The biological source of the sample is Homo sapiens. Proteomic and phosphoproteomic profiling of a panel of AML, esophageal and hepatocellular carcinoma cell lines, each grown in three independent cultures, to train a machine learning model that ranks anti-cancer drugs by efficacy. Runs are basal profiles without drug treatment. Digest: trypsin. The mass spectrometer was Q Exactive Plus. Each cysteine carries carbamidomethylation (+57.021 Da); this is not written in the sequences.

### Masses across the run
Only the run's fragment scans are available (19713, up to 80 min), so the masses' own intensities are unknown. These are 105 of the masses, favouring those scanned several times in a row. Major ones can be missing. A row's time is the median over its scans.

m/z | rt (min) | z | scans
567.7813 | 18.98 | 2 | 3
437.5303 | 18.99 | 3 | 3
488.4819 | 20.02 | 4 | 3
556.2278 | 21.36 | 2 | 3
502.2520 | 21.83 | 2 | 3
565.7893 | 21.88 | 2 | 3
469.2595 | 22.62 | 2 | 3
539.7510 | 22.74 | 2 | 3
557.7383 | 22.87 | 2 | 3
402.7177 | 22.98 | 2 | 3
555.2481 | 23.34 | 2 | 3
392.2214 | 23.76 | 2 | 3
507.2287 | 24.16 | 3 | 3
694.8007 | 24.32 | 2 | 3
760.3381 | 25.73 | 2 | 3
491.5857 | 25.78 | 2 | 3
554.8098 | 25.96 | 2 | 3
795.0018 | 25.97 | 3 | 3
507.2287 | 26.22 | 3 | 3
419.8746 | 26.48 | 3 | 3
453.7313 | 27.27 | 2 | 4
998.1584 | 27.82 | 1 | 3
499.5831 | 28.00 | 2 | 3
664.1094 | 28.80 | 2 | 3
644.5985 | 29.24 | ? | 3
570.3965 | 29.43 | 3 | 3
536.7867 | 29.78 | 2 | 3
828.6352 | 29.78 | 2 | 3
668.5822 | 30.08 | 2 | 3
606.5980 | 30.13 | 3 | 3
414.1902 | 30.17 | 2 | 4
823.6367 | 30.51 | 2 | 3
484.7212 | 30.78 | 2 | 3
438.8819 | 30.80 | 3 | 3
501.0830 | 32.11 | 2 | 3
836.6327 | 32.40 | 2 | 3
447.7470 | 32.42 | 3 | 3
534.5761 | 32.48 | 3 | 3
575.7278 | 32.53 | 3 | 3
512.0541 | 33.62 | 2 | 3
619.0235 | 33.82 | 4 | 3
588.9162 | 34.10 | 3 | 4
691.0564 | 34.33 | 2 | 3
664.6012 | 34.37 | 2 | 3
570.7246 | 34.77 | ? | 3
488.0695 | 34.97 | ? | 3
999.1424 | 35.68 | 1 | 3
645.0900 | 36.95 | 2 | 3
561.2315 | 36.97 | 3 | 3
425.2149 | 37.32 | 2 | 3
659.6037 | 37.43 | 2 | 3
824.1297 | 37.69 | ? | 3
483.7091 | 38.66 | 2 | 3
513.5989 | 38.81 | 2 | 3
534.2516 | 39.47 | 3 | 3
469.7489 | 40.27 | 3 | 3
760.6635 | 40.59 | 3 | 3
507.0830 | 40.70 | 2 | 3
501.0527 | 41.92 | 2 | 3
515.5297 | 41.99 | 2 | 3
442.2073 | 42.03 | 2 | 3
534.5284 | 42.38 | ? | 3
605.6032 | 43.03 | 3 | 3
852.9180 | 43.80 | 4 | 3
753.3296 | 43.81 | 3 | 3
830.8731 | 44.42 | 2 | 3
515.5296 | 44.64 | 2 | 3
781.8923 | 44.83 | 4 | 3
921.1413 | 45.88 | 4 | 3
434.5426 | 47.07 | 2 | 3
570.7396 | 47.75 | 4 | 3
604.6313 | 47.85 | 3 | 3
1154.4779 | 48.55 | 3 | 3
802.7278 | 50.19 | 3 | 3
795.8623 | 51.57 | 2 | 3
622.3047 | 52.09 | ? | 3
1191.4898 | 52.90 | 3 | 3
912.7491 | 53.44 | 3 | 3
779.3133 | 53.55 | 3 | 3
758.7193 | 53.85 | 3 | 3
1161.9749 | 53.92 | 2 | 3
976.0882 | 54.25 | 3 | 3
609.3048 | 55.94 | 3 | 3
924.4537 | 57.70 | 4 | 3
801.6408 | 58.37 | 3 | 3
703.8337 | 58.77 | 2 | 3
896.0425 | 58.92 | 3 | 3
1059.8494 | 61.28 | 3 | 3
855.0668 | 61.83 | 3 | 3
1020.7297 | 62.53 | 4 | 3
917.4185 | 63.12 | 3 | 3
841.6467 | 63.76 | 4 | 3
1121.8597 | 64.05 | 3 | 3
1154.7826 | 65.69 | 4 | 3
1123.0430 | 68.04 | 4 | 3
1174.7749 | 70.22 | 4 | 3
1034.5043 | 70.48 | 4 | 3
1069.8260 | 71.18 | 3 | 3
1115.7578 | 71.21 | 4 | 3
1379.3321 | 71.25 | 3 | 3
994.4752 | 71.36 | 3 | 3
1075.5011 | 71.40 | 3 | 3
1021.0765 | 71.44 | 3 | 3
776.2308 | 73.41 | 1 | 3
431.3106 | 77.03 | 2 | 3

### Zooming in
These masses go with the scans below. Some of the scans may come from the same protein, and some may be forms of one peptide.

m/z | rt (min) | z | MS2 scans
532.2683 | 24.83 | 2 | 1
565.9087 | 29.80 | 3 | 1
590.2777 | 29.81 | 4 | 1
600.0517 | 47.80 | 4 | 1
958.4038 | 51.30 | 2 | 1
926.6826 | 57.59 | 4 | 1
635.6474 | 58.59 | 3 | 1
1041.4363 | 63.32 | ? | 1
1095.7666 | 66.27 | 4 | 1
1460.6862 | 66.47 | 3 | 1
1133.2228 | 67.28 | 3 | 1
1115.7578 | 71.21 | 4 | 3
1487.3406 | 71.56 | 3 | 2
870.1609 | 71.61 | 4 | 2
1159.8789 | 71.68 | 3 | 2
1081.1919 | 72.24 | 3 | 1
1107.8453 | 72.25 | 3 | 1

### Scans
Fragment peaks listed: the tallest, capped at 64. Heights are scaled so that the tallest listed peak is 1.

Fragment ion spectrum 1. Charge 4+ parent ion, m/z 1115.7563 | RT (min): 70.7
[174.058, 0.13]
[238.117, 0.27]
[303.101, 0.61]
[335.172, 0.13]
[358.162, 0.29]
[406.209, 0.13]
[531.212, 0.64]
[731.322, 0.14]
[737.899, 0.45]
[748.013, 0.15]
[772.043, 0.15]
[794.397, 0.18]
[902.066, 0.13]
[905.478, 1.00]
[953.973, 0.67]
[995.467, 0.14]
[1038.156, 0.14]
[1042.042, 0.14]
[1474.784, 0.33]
ID: [+42.0106]-MELDLSPPHLSSS[+79.9663]PEDLCPAPGTPPGT[+79.9663]PRPPDTPLPEEVK (prob. 0.30); alternatively [+42.0106]-MELDLSPPHLSS[+79.9663]SPEDLCPAPGTPPGT[+79.9663]PRPPDTPLPEEVK (prob. 0.05); alternatively [+42.0106]-MELDLSPPHLS[+79.9663]SSPEDLCPAPGTPPGT[+79.9663]PRPPDTPLPEEVK (prob. 0.05); alternatively [+42.0106]-MELDLSPPHLSSSPEDLCPAPGT[+79.9663]PPGT[+79.9663]PRPPDTPLPEEVK (prob. 0.05); alternatively anything else (prob. 0.55)
Protein: Growth factor receptor-bound protein 7 (GRB7, Q14451), if the peptide is right
Explained peaks (best match):
174.058  b1
303.101  b2
358.162  internal-ELD
531.212  b4
731.322  b6
737.899  y13++
953.973  y17++
1474.784  y13

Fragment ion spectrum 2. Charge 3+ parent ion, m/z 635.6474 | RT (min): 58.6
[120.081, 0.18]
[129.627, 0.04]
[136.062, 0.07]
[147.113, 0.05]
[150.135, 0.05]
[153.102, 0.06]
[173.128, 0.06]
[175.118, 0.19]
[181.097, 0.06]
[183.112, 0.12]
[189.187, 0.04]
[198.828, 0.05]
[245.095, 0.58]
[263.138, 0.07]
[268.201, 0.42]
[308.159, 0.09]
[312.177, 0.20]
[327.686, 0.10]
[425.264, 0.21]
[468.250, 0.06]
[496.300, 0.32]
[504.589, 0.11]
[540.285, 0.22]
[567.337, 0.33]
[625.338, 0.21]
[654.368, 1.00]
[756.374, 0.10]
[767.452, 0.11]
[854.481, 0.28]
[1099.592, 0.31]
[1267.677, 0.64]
ID: LS[+79.9663]LPM[+15.9949]PASGTSLSAAIHR (prob. 0.98)
Protein: Growth factor receptor-bound protein 7 (GRB7, Q14451)
Explained peaks:
175.118  y1
183.112  b2-H3PO4
245.095  internal-PM[+15.9949]
312.177  y2
327.686  y6++
425.264  y3
496.300  y4
504.589  y15+++
540.285  b5-H3PO4
567.337  y5
625.338  y13-H2O++
654.368  y6
756.374  y15++
767.452  y7
854.481  y8
1099.592  y11
1267.677  y13

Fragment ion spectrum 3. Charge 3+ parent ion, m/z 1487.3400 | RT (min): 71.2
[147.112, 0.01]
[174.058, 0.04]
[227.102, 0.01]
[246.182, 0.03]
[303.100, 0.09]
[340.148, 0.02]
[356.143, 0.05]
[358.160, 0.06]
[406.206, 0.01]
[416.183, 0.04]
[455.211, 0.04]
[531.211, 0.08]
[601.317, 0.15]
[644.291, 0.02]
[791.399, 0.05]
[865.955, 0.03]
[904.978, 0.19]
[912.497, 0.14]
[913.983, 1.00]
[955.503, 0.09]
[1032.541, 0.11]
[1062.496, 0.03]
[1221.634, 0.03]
ID: [+42.0106]-MELDLSPPHLSSS[+79.9663]PEDLCPAPGT[+79.9663]PPGTPRPPDTPLPEEVK (prob. 0.35); alternatively [+42.0106]-MELDLSPPHLSSS[+79.9663]PEDLCPAPGTPPGT[+79.9663]PRPPDTPLPEEVK (prob. 0.10); alternatively [+42.0106]-MELDLSPPHLS[+79.9663]SSPEDLCPAPGT[+79.9663]PPGTPRPPDTPLPEEVK (prob. 0.10); alternatively [+42.0106]-MELDLSPPHLSS[+79.9663]SPEDLCPAPGT[+79.9663]PPGTPRPPDTPLPEEVK (prob. 0.10); alternatively anything else (prob. 0.35)
Protein: Growth factor receptor-bound protein 7 (GRB7, Q14451), if the peptide is right
Explained peaks (best match):
147.112  y1
174.058  b1
227.102  internal-PE
246.182  y2
303.100  b2
340.148  internal-ELD-H2O
356.143  internal-PEE
358.160  internal-ELD
416.183  b3
455.211  internal-PEDL
531.211  b4
601.317  y5
644.291  b5
904.978  y17-H2O++
912.497  y8
913.983  y17++
955.503  y18-H3PO4++
1032.541  y20-H3PO4++
1062.496  b9
1221.634  y11

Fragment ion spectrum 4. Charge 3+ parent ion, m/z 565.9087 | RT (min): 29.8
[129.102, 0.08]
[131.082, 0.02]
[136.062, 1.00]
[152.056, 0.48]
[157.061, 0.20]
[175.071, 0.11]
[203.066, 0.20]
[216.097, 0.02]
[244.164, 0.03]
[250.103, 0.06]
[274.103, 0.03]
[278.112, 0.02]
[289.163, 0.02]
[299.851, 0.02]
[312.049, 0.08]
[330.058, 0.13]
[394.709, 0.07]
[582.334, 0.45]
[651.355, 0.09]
ID: SDATNYASHS[+79.9663]PPVNR (prob. 0.85); alternatively anything else (prob. 0.15)
Protein: AMSH-like protease (STAMBPL1, Q96FJ0)
Explained peaks:
175.071  a2
203.066  b2
274.103  b3
289.163  y2
394.709  y7-H3PO4++
582.334  y5
651.355  y6-H3PO4

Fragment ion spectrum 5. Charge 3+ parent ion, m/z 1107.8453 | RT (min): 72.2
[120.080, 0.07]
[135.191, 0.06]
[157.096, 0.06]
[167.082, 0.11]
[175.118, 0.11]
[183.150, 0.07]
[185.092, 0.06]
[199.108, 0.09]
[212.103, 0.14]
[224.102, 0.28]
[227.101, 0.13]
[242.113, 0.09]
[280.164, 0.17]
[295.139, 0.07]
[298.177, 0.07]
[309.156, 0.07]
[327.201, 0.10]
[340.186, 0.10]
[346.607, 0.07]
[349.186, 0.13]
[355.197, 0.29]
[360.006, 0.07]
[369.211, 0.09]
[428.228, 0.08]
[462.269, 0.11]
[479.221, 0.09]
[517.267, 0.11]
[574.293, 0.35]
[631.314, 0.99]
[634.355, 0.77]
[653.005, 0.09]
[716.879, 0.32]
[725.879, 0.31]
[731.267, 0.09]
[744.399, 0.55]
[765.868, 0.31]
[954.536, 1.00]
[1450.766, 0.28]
ID: ATSLPSIPNPFPELCS[+79.9663]PPSQS[+79.9663]PILGGPSSAR (prob. 0.20); alternatively ATS[+79.9663]LPSIPNPFPELCSPPSQS[+79.9663]PILGGPSSAR (prob. 0.15); alternatively ATSLPS[+79.9663]IPNPFPELCSPPSQS[+79.9663]PILGGPSSAR (prob. 0.10); alternatively AT[+79.9663]SLPSIPNPFPELCSPPSQS[+79.9663]PILGGPSSAR (prob. 0.05); alternatively anything else (prob. 0.50)
Protein: Growth factor receptor-bound protein 7 (GRB7, Q14451), if the peptide is right
Explained peaks (best match):
120.080  F immonium
157.096  internal-PS-CO
167.082  internal-PS-H2O
175.118  y1
185.092  internal-PS
199.108  internal-PE-CO
212.103  internal-PN
227.101  internal-PE
242.113  b3-H2O
280.164  internal-SLP-H2O
298.177  internal-SLP
309.156  internal-PNP
340.186  internal-PEL
355.197  b4-H2O
517.267  y5
574.293  y6
631.314  y7
716.879  y15-H3PO4++
744.399  y8
765.868  y15++
954.536  y10

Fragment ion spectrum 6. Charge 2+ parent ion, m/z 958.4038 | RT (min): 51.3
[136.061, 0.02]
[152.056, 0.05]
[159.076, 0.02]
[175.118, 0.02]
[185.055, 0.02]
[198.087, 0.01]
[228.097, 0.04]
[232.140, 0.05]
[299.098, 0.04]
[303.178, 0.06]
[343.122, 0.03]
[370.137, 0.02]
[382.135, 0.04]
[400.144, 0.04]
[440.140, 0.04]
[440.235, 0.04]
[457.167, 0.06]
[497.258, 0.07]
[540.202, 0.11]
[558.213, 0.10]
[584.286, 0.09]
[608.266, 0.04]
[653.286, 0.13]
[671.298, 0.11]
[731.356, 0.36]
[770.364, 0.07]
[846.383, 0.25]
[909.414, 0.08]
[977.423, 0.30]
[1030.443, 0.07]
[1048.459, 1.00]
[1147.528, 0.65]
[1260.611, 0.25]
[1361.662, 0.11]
ID: SAS[+79.9663]DNTLVAMDFSGHAGR (prob. 0.95)
Protein: Growth factor receptor-bound protein 7 (GRB7, Q14451)
Explained peaks:
159.076  b2
175.118  y1
228.097  b3-H3PO4
232.140  y2
303.178  y3
343.122  b4-H3PO4
440.235  y4
457.167  b5-H3PO4
497.258  y5
558.213  b6-H3PO4
584.286  y6
671.298  b7-H3PO4
731.356  y7
770.364  b8-H3PO4
846.383  y8
909.414  p-H3PO4++
977.423  y9
1030.443  y10-H2O
1048.459  y10
1147.528  y11
1260.611  y12
1361.662  y13

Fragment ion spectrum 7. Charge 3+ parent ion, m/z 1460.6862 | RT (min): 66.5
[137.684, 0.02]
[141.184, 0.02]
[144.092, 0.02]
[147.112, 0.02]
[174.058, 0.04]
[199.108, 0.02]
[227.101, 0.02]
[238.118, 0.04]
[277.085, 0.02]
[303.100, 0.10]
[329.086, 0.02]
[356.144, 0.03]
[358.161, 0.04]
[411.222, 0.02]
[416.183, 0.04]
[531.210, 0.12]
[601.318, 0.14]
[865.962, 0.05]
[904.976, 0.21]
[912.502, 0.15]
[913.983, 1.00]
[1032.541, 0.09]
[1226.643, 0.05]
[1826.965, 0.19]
ID: [+42.0106]-MELDLSPPHLSSSPEDLCPAPGT[+79.9663]PPGTPRPPDTPLPEEVK (prob. 0.45); alternatively [+42.0106]-MELDLSPPHLSSS[+79.9663]PEDLCPAPGTPPGTPRPPDTPLPEEVK (prob. 0.05); alternatively anything else (prob. 0.50)
Protein: Growth factor receptor-bound protein 7 (GRB7, Q14451), if the peptide is right
Explained peaks (best match):
147.112  y1
174.058  b1
199.108  internal-TP
227.101  internal-PE
303.100  b2
356.144  internal-PEE
358.161  internal-ELD
416.183  b3
531.210  b4
601.318  y5
904.976  y17-H2O++
912.502  y8
913.983  y17++
1032.541  y20-H3PO4++
1826.965  y17

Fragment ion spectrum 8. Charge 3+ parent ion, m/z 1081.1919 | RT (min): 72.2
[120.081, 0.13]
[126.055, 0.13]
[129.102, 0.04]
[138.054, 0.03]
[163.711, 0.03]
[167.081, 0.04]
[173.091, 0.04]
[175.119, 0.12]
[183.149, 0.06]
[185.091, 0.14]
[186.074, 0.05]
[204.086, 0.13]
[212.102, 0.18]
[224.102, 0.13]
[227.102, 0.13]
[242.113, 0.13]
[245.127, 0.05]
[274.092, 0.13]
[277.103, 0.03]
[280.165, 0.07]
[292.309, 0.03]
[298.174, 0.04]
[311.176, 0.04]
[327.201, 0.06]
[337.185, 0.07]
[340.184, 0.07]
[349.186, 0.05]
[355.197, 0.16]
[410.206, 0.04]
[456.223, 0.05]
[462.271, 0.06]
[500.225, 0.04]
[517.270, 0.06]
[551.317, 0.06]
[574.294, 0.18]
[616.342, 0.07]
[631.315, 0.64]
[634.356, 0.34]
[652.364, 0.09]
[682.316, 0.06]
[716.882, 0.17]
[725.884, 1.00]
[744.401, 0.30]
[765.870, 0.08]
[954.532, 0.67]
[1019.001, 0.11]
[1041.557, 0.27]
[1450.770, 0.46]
ID: ATS[+79.9663]LPSIPNPFPELCSPPSQSPILGGPSSAR (prob. 0.45); alternatively ATSLPS[+79.9663]IPNPFPELCSPPSQSPILGGPSSAR (prob. 0.35); alternatively anything else (prob. 0.20)
Protein: Growth factor receptor-bound protein 7 (GRB7, Q14451)
Explained peaks (best match):
120.081  F immonium
167.081  internal-PS-H2O
173.091  b2
175.119  y1
185.091  internal-PS
212.102  internal-PN
227.102  internal-PE
242.113  b3-H3PO4
245.127  internal-PF
280.165  internal-LPS-H2O
298.174  internal-LPS
340.184  internal-PEL
355.197  b4-H3PO4
410.206  internal-PPSQ
456.223  internal-PNPF
517.270  y5
574.294  y6
631.315  y7
652.364  b7-H3PO4
682.316  internal-PNPFPE
716.882  y15-H2O++
725.884  y15++
744.401  y8
954.532  y10
1019.001  y20++
1041.557  y11
1450.770  y15

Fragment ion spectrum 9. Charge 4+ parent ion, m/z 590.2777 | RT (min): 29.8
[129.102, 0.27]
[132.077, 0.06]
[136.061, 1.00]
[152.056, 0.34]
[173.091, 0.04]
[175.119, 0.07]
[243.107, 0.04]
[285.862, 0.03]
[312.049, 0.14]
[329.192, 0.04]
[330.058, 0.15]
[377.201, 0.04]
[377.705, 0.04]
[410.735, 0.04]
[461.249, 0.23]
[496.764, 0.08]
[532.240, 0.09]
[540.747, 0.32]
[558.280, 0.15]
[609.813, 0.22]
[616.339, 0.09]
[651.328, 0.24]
ID: NQEASLGMKT[+79.9663]PEAPAHSEKPR (prob. 0.80); alternatively NQEAS[+79.9663]LGMKTPEAPAHSEKPR (prob. 0.05)
Protein: SPATS2-like protein (SPATS2L, Q9NUQ6)
Explained peaks (best match):
175.119  y1
243.107  b2
377.201  y6++
461.249  y8++
496.764  y9++
609.813  y11++
616.339  y5
651.328  y12-H3PO4++

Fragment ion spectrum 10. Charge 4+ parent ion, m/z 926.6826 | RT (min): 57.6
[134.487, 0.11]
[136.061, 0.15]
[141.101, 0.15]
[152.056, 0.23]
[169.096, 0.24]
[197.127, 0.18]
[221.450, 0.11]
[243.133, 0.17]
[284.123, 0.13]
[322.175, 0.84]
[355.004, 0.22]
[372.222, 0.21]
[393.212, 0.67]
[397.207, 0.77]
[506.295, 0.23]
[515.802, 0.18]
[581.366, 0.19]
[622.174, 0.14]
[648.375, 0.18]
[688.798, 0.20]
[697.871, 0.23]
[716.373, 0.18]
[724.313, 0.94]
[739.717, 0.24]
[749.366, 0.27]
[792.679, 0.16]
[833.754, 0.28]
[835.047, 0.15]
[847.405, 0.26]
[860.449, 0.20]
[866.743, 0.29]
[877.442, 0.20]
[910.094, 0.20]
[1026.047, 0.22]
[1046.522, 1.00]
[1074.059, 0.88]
ID: [-17.0265]-QLPALDGSLMGPES[+79.9663]PPAQEEEAPVS[+79.9663]PHKKPAPQK (prob. 0.45); alternatively [-17.0265]-QLPALDGS[+79.9663]LMGPESPPAQEEEAPVS[+79.9663]PHKKPAPQK (prob. 0.15); alternatively anything else (prob. 0.40)
Protein: Protein KRI1 homolog (KRI1, Q8N9T8), if the peptide is right
Explained peaks (best match):
197.127  a2
284.123  internal-GPE
322.175  b3
372.222  y3
393.212  b4
397.207  internal-PALD
506.295  b5
648.375  y12-H3PO4++
860.449  b9-H2O
1074.059  y20-H3PO4++

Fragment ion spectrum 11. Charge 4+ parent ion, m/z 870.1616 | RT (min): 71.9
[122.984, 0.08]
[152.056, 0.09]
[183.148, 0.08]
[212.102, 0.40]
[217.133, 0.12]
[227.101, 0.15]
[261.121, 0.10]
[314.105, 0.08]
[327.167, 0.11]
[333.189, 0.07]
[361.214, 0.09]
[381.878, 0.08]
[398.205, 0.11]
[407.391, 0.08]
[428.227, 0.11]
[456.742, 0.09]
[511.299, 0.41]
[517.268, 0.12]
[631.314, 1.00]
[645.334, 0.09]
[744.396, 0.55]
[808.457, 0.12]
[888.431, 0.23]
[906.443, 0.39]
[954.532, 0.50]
ID: RATS[+79.9663]LPSIPNPFPELCSPPSQS[+79.9663]PILGGPSSAR (prob. 0.20); alternatively RATS[+79.9663]LPSIPNPFPELCS[+79.9663]PPSQSPILGGPSSAR (prob. 0.15); alternatively RAT[+79.9663]SLPSIPNPFPELCSPPSQS[+79.9663]PILGGPSSAR (prob. 0.10); alternatively RAT[+79.9663]SLPSIPNPFPELCS[+79.9663]PPSQSPILGGPSSAR (prob. 0.05); alternatively anything else (prob. 0.50)
Protein: Growth factor receptor-bound protein 7 (GRB7, Q14451), if the peptide is right
Explained peaks (best match):
212.102  internal-PN
227.101  internal-PE
333.189  y3
511.299  b5-H3PO4
517.268  y5
631.314  y7
744.396  y8
808.457  b8-H3PO4
888.431  b8-H2O
906.443  b8
954.532  y10

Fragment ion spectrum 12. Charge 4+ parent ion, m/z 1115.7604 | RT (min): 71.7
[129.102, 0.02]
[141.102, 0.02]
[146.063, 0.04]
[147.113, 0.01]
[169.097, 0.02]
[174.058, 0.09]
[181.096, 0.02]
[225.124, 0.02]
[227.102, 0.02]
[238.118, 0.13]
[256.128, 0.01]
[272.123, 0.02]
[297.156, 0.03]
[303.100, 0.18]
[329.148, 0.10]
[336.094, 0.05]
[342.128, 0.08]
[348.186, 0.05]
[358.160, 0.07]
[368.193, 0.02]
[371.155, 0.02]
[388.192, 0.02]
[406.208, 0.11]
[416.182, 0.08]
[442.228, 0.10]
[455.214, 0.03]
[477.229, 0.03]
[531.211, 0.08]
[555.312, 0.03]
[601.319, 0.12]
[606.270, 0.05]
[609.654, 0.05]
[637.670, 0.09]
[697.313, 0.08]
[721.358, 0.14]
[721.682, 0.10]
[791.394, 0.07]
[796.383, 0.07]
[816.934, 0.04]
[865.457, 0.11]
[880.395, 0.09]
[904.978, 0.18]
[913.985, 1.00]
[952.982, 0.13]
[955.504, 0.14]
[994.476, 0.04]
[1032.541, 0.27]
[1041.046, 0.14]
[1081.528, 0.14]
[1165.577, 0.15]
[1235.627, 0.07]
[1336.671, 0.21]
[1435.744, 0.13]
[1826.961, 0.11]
ID: [+42.0106]-MELDLS[+79.9663]PPHLSSSPEDLCPAPGT[+79.9663]PPGTPRPPDTPLPEEVK (prob. 0.40); alternatively [+42.0106]-MELDLSPPHLSSS[+79.9663]PEDLCPAPGT[+79.9663]PPGTPRPPDTPLPEEVK (prob. 0.30); alternatively [+42.0106]-MELDLSPPHLSS[+79.9663]SPEDLCPAPGT[+79.9663]PPGTPRPPDTPLPEEVK (prob. 0.10); alternatively [+42.0106]-MELDLSPPHLS[+79.9663]SSPEDLCPAPGT[+79.9663]PPGTPRPPDTPLPEEVK (prob. 0.10)
Protein: Growth factor receptor-bound protein 7 (GRB7, Q14451)
Explained peaks (best match):
129.102  y1-H2O
141.102  internal-PA-CO
146.063  a1
147.113  y1
169.097  internal-PA
174.058  b1
227.102  internal-PE
238.118  internal-PGT-H2O
256.128  internal-PGT
272.123  internal-SSP
303.100  b2
336.094  internal-PGT[+79.9663]
342.128  internal-PED
358.160  internal-ELD
388.192  a3
416.182  b3
455.214  internal-PEDL
531.211  b4
601.319  y5
609.654  y17+++
721.358  y20+++
816.934  y15++
865.457  y16++
880.395  b16-H3PO4++
904.978  y17-H2O++
913.985  y17++
955.504  y18-H3PO4++
1032.541  y20-H3PO4++
1081.528  y20++
1165.577  y22++
1826.961  y17

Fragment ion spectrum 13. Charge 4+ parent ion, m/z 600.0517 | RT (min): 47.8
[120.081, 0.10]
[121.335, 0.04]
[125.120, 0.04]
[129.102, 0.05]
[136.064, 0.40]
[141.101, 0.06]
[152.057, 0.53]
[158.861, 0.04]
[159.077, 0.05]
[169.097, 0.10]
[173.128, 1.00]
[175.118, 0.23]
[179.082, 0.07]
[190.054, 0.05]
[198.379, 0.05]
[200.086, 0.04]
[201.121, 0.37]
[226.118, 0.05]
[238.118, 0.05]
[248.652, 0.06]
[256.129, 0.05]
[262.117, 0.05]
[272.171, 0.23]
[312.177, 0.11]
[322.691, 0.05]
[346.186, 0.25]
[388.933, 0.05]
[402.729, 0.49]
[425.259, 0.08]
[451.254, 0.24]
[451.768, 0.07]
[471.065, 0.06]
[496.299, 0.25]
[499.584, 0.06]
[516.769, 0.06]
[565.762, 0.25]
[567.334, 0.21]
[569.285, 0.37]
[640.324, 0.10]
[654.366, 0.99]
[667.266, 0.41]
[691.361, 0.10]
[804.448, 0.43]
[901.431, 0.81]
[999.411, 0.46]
Against scan 2, the neutral mass is about 492.26 Da heavier. Recurring here: that scan's y1, y2, y3, y4, y5 and y6.
ID: TNHRLS[+79.9663]LPMPASGTSLSAAIHR (prob. 0.60); alternatively T[+79.9663]NHRLSLPMPASGTSLSAAIHR (prob. 0.25)
Protein: Growth factor receptor-bound protein 7 (GRB7, Q14451)
Explained peaks (best match):
175.118  y1
238.118  internal-PAS-H2O
248.652  y4++
256.129  internal-PAS
312.177  y2
346.186  b6-H3PO4++
402.729  b7-H3PO4++
425.259  y3
451.254  b8-H3PO4++
496.299  y4
516.769  b9-H3PO4++
565.762  b9++
567.334  y5
654.366  y6
691.361  b6-H3PO4
804.448  b7-H3PO4

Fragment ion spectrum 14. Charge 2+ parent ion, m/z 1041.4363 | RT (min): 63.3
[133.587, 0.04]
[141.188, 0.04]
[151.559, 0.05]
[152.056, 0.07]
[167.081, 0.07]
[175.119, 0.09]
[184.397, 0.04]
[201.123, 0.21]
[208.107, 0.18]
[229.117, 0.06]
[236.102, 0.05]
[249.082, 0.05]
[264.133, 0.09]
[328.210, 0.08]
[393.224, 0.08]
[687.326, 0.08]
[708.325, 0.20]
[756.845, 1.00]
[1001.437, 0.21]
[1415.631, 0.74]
ID: DLSSS[+79.9663]PPGPYGQEMYAFR (prob. 0.55); alternatively DLSS[+79.9663]SPPGPYGQEMYAFR (prob. 0.15); alternatively DLS[+79.9663]SSPPGPYGQEMYAFR (prob. 0.15)
Protein: 5'-AMP-activated protein kinase subunit beta-2 (PRKAB2, O43741)
Explained peaks (best match):
175.119  y1
201.123  a2
229.117  b2
393.224  y3
687.326  y5
708.325  y12++
756.845  y13++
1001.437  y8
1415.631  y12

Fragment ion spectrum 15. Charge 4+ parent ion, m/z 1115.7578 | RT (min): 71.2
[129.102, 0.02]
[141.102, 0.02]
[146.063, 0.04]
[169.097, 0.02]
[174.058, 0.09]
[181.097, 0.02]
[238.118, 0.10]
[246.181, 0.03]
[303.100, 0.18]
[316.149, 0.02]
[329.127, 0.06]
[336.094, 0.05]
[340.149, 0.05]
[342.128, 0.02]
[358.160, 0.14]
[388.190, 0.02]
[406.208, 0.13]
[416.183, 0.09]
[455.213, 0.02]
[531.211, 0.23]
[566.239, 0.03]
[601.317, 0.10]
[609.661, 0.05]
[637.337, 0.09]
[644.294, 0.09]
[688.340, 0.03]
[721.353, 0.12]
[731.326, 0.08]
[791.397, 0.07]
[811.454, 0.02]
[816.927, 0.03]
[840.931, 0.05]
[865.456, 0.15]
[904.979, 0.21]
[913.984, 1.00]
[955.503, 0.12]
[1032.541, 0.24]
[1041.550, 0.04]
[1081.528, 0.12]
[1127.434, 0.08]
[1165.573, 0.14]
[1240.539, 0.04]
ID: [+42.0106]-MELDLSPPHLSSS[+79.9663]PEDLCPAPGT[+79.9663]PPGTPRPPDTPLPEEVK (prob. 0.55); alternatively [+42.0106]-MELDLSPPHLSS[+79.9663]SPEDLCPAPGT[+79.9663]PPGTPRPPDTPLPEEVK (prob. 0.15); alternatively [+42.0106]-MELDLSPPHLS[+79.9663]SSPEDLCPAPGT[+79.9663]PPGTPRPPDTPLPEEVK (prob. 0.15); alternatively anything else (prob. 0.15)
Protein: Growth factor receptor-bound protein 7 (GRB7, Q14451)
Explained peaks (best match):
129.102  y1-H2O
141.102  internal-PA-CO
146.063  a1
169.097  internal-PA
174.058  b1
246.181  y2
303.100  b2
316.149  internal-DLS
329.127  internal-CPA
336.094  internal-PGT[+79.9663]
340.149  internal-ELD-H2O
342.128  internal-PED
358.160  internal-ELD
388.190  a3
416.183  b3
455.213  internal-PEDL
531.211  b4
601.317  y5
609.661  y17+++
644.294  b5
721.353  y20+++
731.326  b6
811.454  y7
816.927  y15++
865.456  y16++
904.979  y17-H2O++
913.984  y17++
955.503  y18-H3PO4++
1032.541  y20-H3PO4++
1081.528  y20++
1165.573  y22++

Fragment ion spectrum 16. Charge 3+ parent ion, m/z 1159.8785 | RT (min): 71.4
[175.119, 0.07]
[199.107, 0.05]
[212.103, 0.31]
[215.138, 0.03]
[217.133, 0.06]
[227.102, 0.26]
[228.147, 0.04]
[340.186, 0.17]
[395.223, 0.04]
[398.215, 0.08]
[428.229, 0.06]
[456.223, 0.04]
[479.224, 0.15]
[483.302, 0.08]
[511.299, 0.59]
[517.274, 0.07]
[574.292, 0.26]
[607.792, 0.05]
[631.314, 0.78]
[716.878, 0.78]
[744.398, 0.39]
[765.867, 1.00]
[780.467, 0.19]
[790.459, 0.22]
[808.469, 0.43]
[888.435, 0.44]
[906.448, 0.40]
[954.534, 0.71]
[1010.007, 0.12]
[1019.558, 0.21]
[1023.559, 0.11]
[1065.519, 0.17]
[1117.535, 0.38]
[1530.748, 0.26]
ID: RATS[+79.9663]LPSIPNPFPELCSPPSQS[+79.9663]PILGGPSSAR (prob. 0.60); alternatively RAT[+79.9663]SLPSIPNPFPELCSPPSQS[+79.9663]PILGGPSSAR (prob. 0.25); alternatively anything else (prob. 0.15)
Protein: Growth factor receptor-bound protein 7 (GRB7, Q14451)
Explained peaks (best match):
175.119  y1
199.107  internal-PE-CO
212.103  internal-PN
227.102  internal-PE
228.147  b2
340.186  internal-PEL
398.215  b4-H3PO4
456.223  internal-PNPF
511.299  b5-H3PO4
517.274  y5
574.292  y6
607.792  b11++
631.314  y7
716.878  y15-H3PO4++
744.398  y8
765.867  y15++
808.469  b8-H3PO4
888.435  b8-H2O
906.448  b8
954.534  y10
1010.007  y20-H3PO4++
1019.558  b10-H3PO4
1023.559  y11-H3PO4
1117.535  b10
1530.748  y15

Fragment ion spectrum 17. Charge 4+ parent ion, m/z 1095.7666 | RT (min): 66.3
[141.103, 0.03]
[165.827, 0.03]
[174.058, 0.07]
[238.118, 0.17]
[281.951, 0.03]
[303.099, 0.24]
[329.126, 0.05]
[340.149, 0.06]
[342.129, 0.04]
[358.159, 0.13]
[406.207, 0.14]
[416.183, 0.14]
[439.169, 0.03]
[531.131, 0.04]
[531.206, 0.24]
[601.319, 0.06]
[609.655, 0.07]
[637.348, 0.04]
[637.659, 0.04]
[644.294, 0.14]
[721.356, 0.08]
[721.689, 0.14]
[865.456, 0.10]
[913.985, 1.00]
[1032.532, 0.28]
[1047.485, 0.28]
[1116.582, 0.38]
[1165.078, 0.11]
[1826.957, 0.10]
ID: [+42.0106]-MELDLSPPHLSSSPEDLCPAPGT[+79.9663]PPGTPRPPDTPLPEEVK (prob. 0.85); alternatively anything else (prob. 0.15)
Protein: Growth factor receptor-bound protein 7 (GRB7, Q14451)
Explained peaks:
174.058  b1
303.099  b2
329.126  internal-CPA
340.149  internal-ELD-H2O
342.129  internal-PED
358.159  internal-ELD
416.183  b3
531.206  b4
601.319  y5
609.655  y17+++
644.294  b5
721.356  y20+++
721.689  y20+++ isotope
865.456  y16++
913.985  y17++
1032.532  y20-H3PO4++
1116.582  y22-H3PO4++
1826.957  y17

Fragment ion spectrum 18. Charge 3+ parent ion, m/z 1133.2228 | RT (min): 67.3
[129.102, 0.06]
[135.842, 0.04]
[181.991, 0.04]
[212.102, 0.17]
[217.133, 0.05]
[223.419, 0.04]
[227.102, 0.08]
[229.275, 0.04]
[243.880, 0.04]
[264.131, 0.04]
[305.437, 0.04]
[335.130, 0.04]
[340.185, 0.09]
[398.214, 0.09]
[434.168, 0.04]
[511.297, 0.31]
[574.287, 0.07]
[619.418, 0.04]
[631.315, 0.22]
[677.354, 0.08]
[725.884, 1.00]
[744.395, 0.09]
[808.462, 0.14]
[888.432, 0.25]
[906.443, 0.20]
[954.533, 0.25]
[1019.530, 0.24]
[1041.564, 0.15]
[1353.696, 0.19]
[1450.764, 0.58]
ID: RATS[+79.9663]LPSIPNPFPELCSPPSQSPILGGPSSAR (prob. 0.60); alternatively RAT[+79.9663]SLPSIPNPFPELCSPPSQSPILGGPSSAR (prob. 0.25)
Protein: Growth factor receptor-bound protein 7 (GRB7, Q14451)
Explained peaks (best match):
212.102  internal-PN
227.102  internal-PE
340.185  internal-PEL
398.214  b4-H3PO4
511.297  b5-H3PO4
574.287  y6
631.315  y7
677.354  y14++
725.884  y15++
744.395  y8
808.462  b8-H3PO4
888.432  b8-H2O
906.443  b8
954.533  y10
1041.564  y11
1353.696  y14
1450.764  y15

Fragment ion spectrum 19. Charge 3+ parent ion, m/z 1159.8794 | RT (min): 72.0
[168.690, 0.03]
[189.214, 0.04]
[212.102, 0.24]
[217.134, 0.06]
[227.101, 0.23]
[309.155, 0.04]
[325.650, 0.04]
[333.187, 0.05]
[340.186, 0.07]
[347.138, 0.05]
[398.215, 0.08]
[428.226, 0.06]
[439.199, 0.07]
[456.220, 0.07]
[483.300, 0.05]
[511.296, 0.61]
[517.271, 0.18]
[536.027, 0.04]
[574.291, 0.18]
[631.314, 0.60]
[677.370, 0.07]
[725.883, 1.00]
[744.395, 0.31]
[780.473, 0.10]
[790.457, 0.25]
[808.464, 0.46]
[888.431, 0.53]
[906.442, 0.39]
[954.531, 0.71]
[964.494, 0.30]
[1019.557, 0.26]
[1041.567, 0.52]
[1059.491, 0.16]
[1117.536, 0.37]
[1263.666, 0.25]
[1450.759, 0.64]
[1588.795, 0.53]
ID: RATS[+79.9663]LPSIPNPFPELCS[+79.9663]PPSQSPILGGPSSAR (prob. 0.60); alternatively RAT[+79.9663]SLPSIPNPFPELCS[+79.9663]PPSQSPILGGPSSAR (prob. 0.25)
Protein: Growth factor receptor-bound protein 7 (GRB7, Q14451)
Explained peaks (best match):
212.102  internal-PN
227.101  internal-PE
309.155  internal-PNP
333.187  y3
340.186  internal-PEL
398.215  b4-H3PO4
456.220  internal-PNPF
511.296  b5-H3PO4
517.271  y5
574.291  y6
631.314  y7
725.883  y15++
744.395  y8
808.464  b8-H3PO4
888.431  b8-H2O
906.442  b8
954.531  y10
1019.557  b10-H3PO4
1041.567  y11
1117.536  b10
1263.666  b12-H3PO4
1450.759  y15

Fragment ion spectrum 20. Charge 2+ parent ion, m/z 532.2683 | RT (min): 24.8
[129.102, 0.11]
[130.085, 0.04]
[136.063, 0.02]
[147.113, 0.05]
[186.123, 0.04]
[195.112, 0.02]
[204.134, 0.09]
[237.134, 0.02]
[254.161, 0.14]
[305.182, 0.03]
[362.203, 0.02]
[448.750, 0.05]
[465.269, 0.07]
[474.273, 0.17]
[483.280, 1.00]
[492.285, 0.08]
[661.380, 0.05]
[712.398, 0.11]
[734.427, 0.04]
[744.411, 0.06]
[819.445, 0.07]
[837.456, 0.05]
ID: PRPAS[+79.9663]LGTGK (prob. 0.99)
Protein: Specifically androgen-regulated gene protein (SARG, Q9BW04)
Explained peaks:
129.102  y1-H2O
130.085  y1-NH3
147.113  y1
186.123  y2-H2O
204.134  y2
237.134  b2-NH3
254.161  b2
305.182  y3
362.203  y4
483.280  p-H3PO4++
661.380  b7-H3PO4
712.398  y8-H3PO4
819.445  b9-H3PO4

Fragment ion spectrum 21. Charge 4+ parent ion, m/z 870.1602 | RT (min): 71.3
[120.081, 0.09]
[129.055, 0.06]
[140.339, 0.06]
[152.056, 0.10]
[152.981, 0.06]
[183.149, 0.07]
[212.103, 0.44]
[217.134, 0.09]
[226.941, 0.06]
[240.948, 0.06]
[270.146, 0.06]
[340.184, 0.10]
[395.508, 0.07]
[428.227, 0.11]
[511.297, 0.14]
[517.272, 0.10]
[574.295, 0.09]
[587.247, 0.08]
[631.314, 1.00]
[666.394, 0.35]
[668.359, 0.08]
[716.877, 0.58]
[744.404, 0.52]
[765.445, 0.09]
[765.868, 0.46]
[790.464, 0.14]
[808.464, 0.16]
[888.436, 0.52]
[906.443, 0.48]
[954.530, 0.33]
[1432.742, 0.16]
ID: RATS[+79.9663]LPSIPNPFPELCSPPSQS[+79.9663]PILGGPSSAR (prob. 0.45); alternatively RAT[+79.9663]SLPSIPNPFPELCSPPSQS[+79.9663]PILGGPSSAR (prob. 0.20); alternatively RATS[+79.9663]LPSIPNPFPELCSPPS[+79.9663]QSPILGGPSSAR (prob. 0.15); alternatively RAT[+79.9663]SLPSIPNPFPELCSPPS[+79.9663]QSPILGGPSSAR (prob. 0.05)
Protein: Growth factor receptor-bound protein 7 (GRB7, Q14451)
Explained peaks (best match):
120.081  F immonium
212.103  internal-PN
340.184  internal-PEL
511.297  b5-H3PO4
517.272  y5
574.295  y6
587.247  internal-PELCS
631.314  y7
668.359  y14-H3PO4++
716.877  y15-H3PO4++
744.404  y8
765.868  y15++
808.464  b8-H3PO4
888.436  b8-H2O
906.443  b8
954.530  y10
1432.742  y15-H3PO4

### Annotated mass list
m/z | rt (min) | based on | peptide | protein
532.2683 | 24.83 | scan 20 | PRPAS[+79.9663]LGTGK | SARG
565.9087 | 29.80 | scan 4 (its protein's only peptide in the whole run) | SDATNYASHS[+79.9663]PPVNR | STAMBPL1 (rests on one peptide)
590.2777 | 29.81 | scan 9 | NQEASLGMKT[+79.9663]PEAPAHSEKPR (site uncertain) | SPATS2L
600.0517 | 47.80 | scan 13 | TNHRLS[+79.9663]LPMPASGTSLSAAIHR (site uncertain) | GRB7
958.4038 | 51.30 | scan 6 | SAS[+79.9663]DNTLVAMDFSGHAGR | GRB7
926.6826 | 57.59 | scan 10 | [-17.0265]-QLPALDGSLMGPES[+79.9663]PPAQEEEAPVS[+79.9663]PHKKPAPQK (only a guess) | KRI1, if the peptide is right
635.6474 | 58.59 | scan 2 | LS[+79.9663]LPM[+15.9949]PASGTSLSAAIHR | GRB7
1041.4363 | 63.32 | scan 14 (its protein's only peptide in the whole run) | DLSSS[+79.9663]PPGPYGQEMYAFR (site uncertain) | PRKAB2 (rests on one peptide)
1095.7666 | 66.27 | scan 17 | [+42.0106]-MELDLSPPHLSSSPEDLCPAPGT[+79.9663]PPGTPRPPDTPLPEEVK | GRB7
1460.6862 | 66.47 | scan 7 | [+42.0106]-MELDLSPPHLSSSPEDLCPAPGT[+79.9663]PPGTPRPPDTPLPEEVK (only a guess) | GRB7, if the peptide is right
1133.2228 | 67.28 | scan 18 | RATS[+79.9663]LPSIPNPFPELCSPPSQSPILGGPSSAR (site uncertain) | GRB7
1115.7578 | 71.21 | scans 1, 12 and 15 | [+42.0106]-MELDLSPPHLSSS[+79.9663]PEDLCPAPGT[+79.9663]PPGTPRPPDTPLPEEVK (site uncertain) | GRB7
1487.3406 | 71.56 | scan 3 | [+42.0106]-MELDLSPPHLSSS[+79.9663]PEDLCPAPGT[+79.9663]PPGTPRPPDTPLPEEVK (only a guess) | GRB7, if the peptide is right
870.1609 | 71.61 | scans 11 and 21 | RATS[+79.9663]LPSIPNPFPELCSPPSQS[+79.9663]PILGGPSSAR (site uncertain) | GRB7
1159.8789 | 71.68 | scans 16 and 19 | RATS[+79.9663]LPSIPNPFPELCS[+79.9663]PPSQSPILGGPSSAR (site uncertain) | GRB7
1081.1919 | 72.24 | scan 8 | ATS[+79.9663]LPSIPNPFPELCSPPSQSPILGGPSSAR (site uncertain) | GRB7
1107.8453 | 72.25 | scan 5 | ATSLPSIPNPFPELCS[+79.9663]PPSQS[+79.9663]PILGGPSSAR (only a guess) | GRB7, if the peptide is right

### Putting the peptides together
- Scans 2, 6, 8, 12, 13, 15, 16, 17, 18, 19 and 21: 6 peptides of Growth factor receptor-bound protein 7 (GRB7, Q14451). These scans cover residues 1-40, 60-91, 366-383 and 406-427 of its 532 residues. Scans 1, 3, 5, 7 and 11 may belong here too.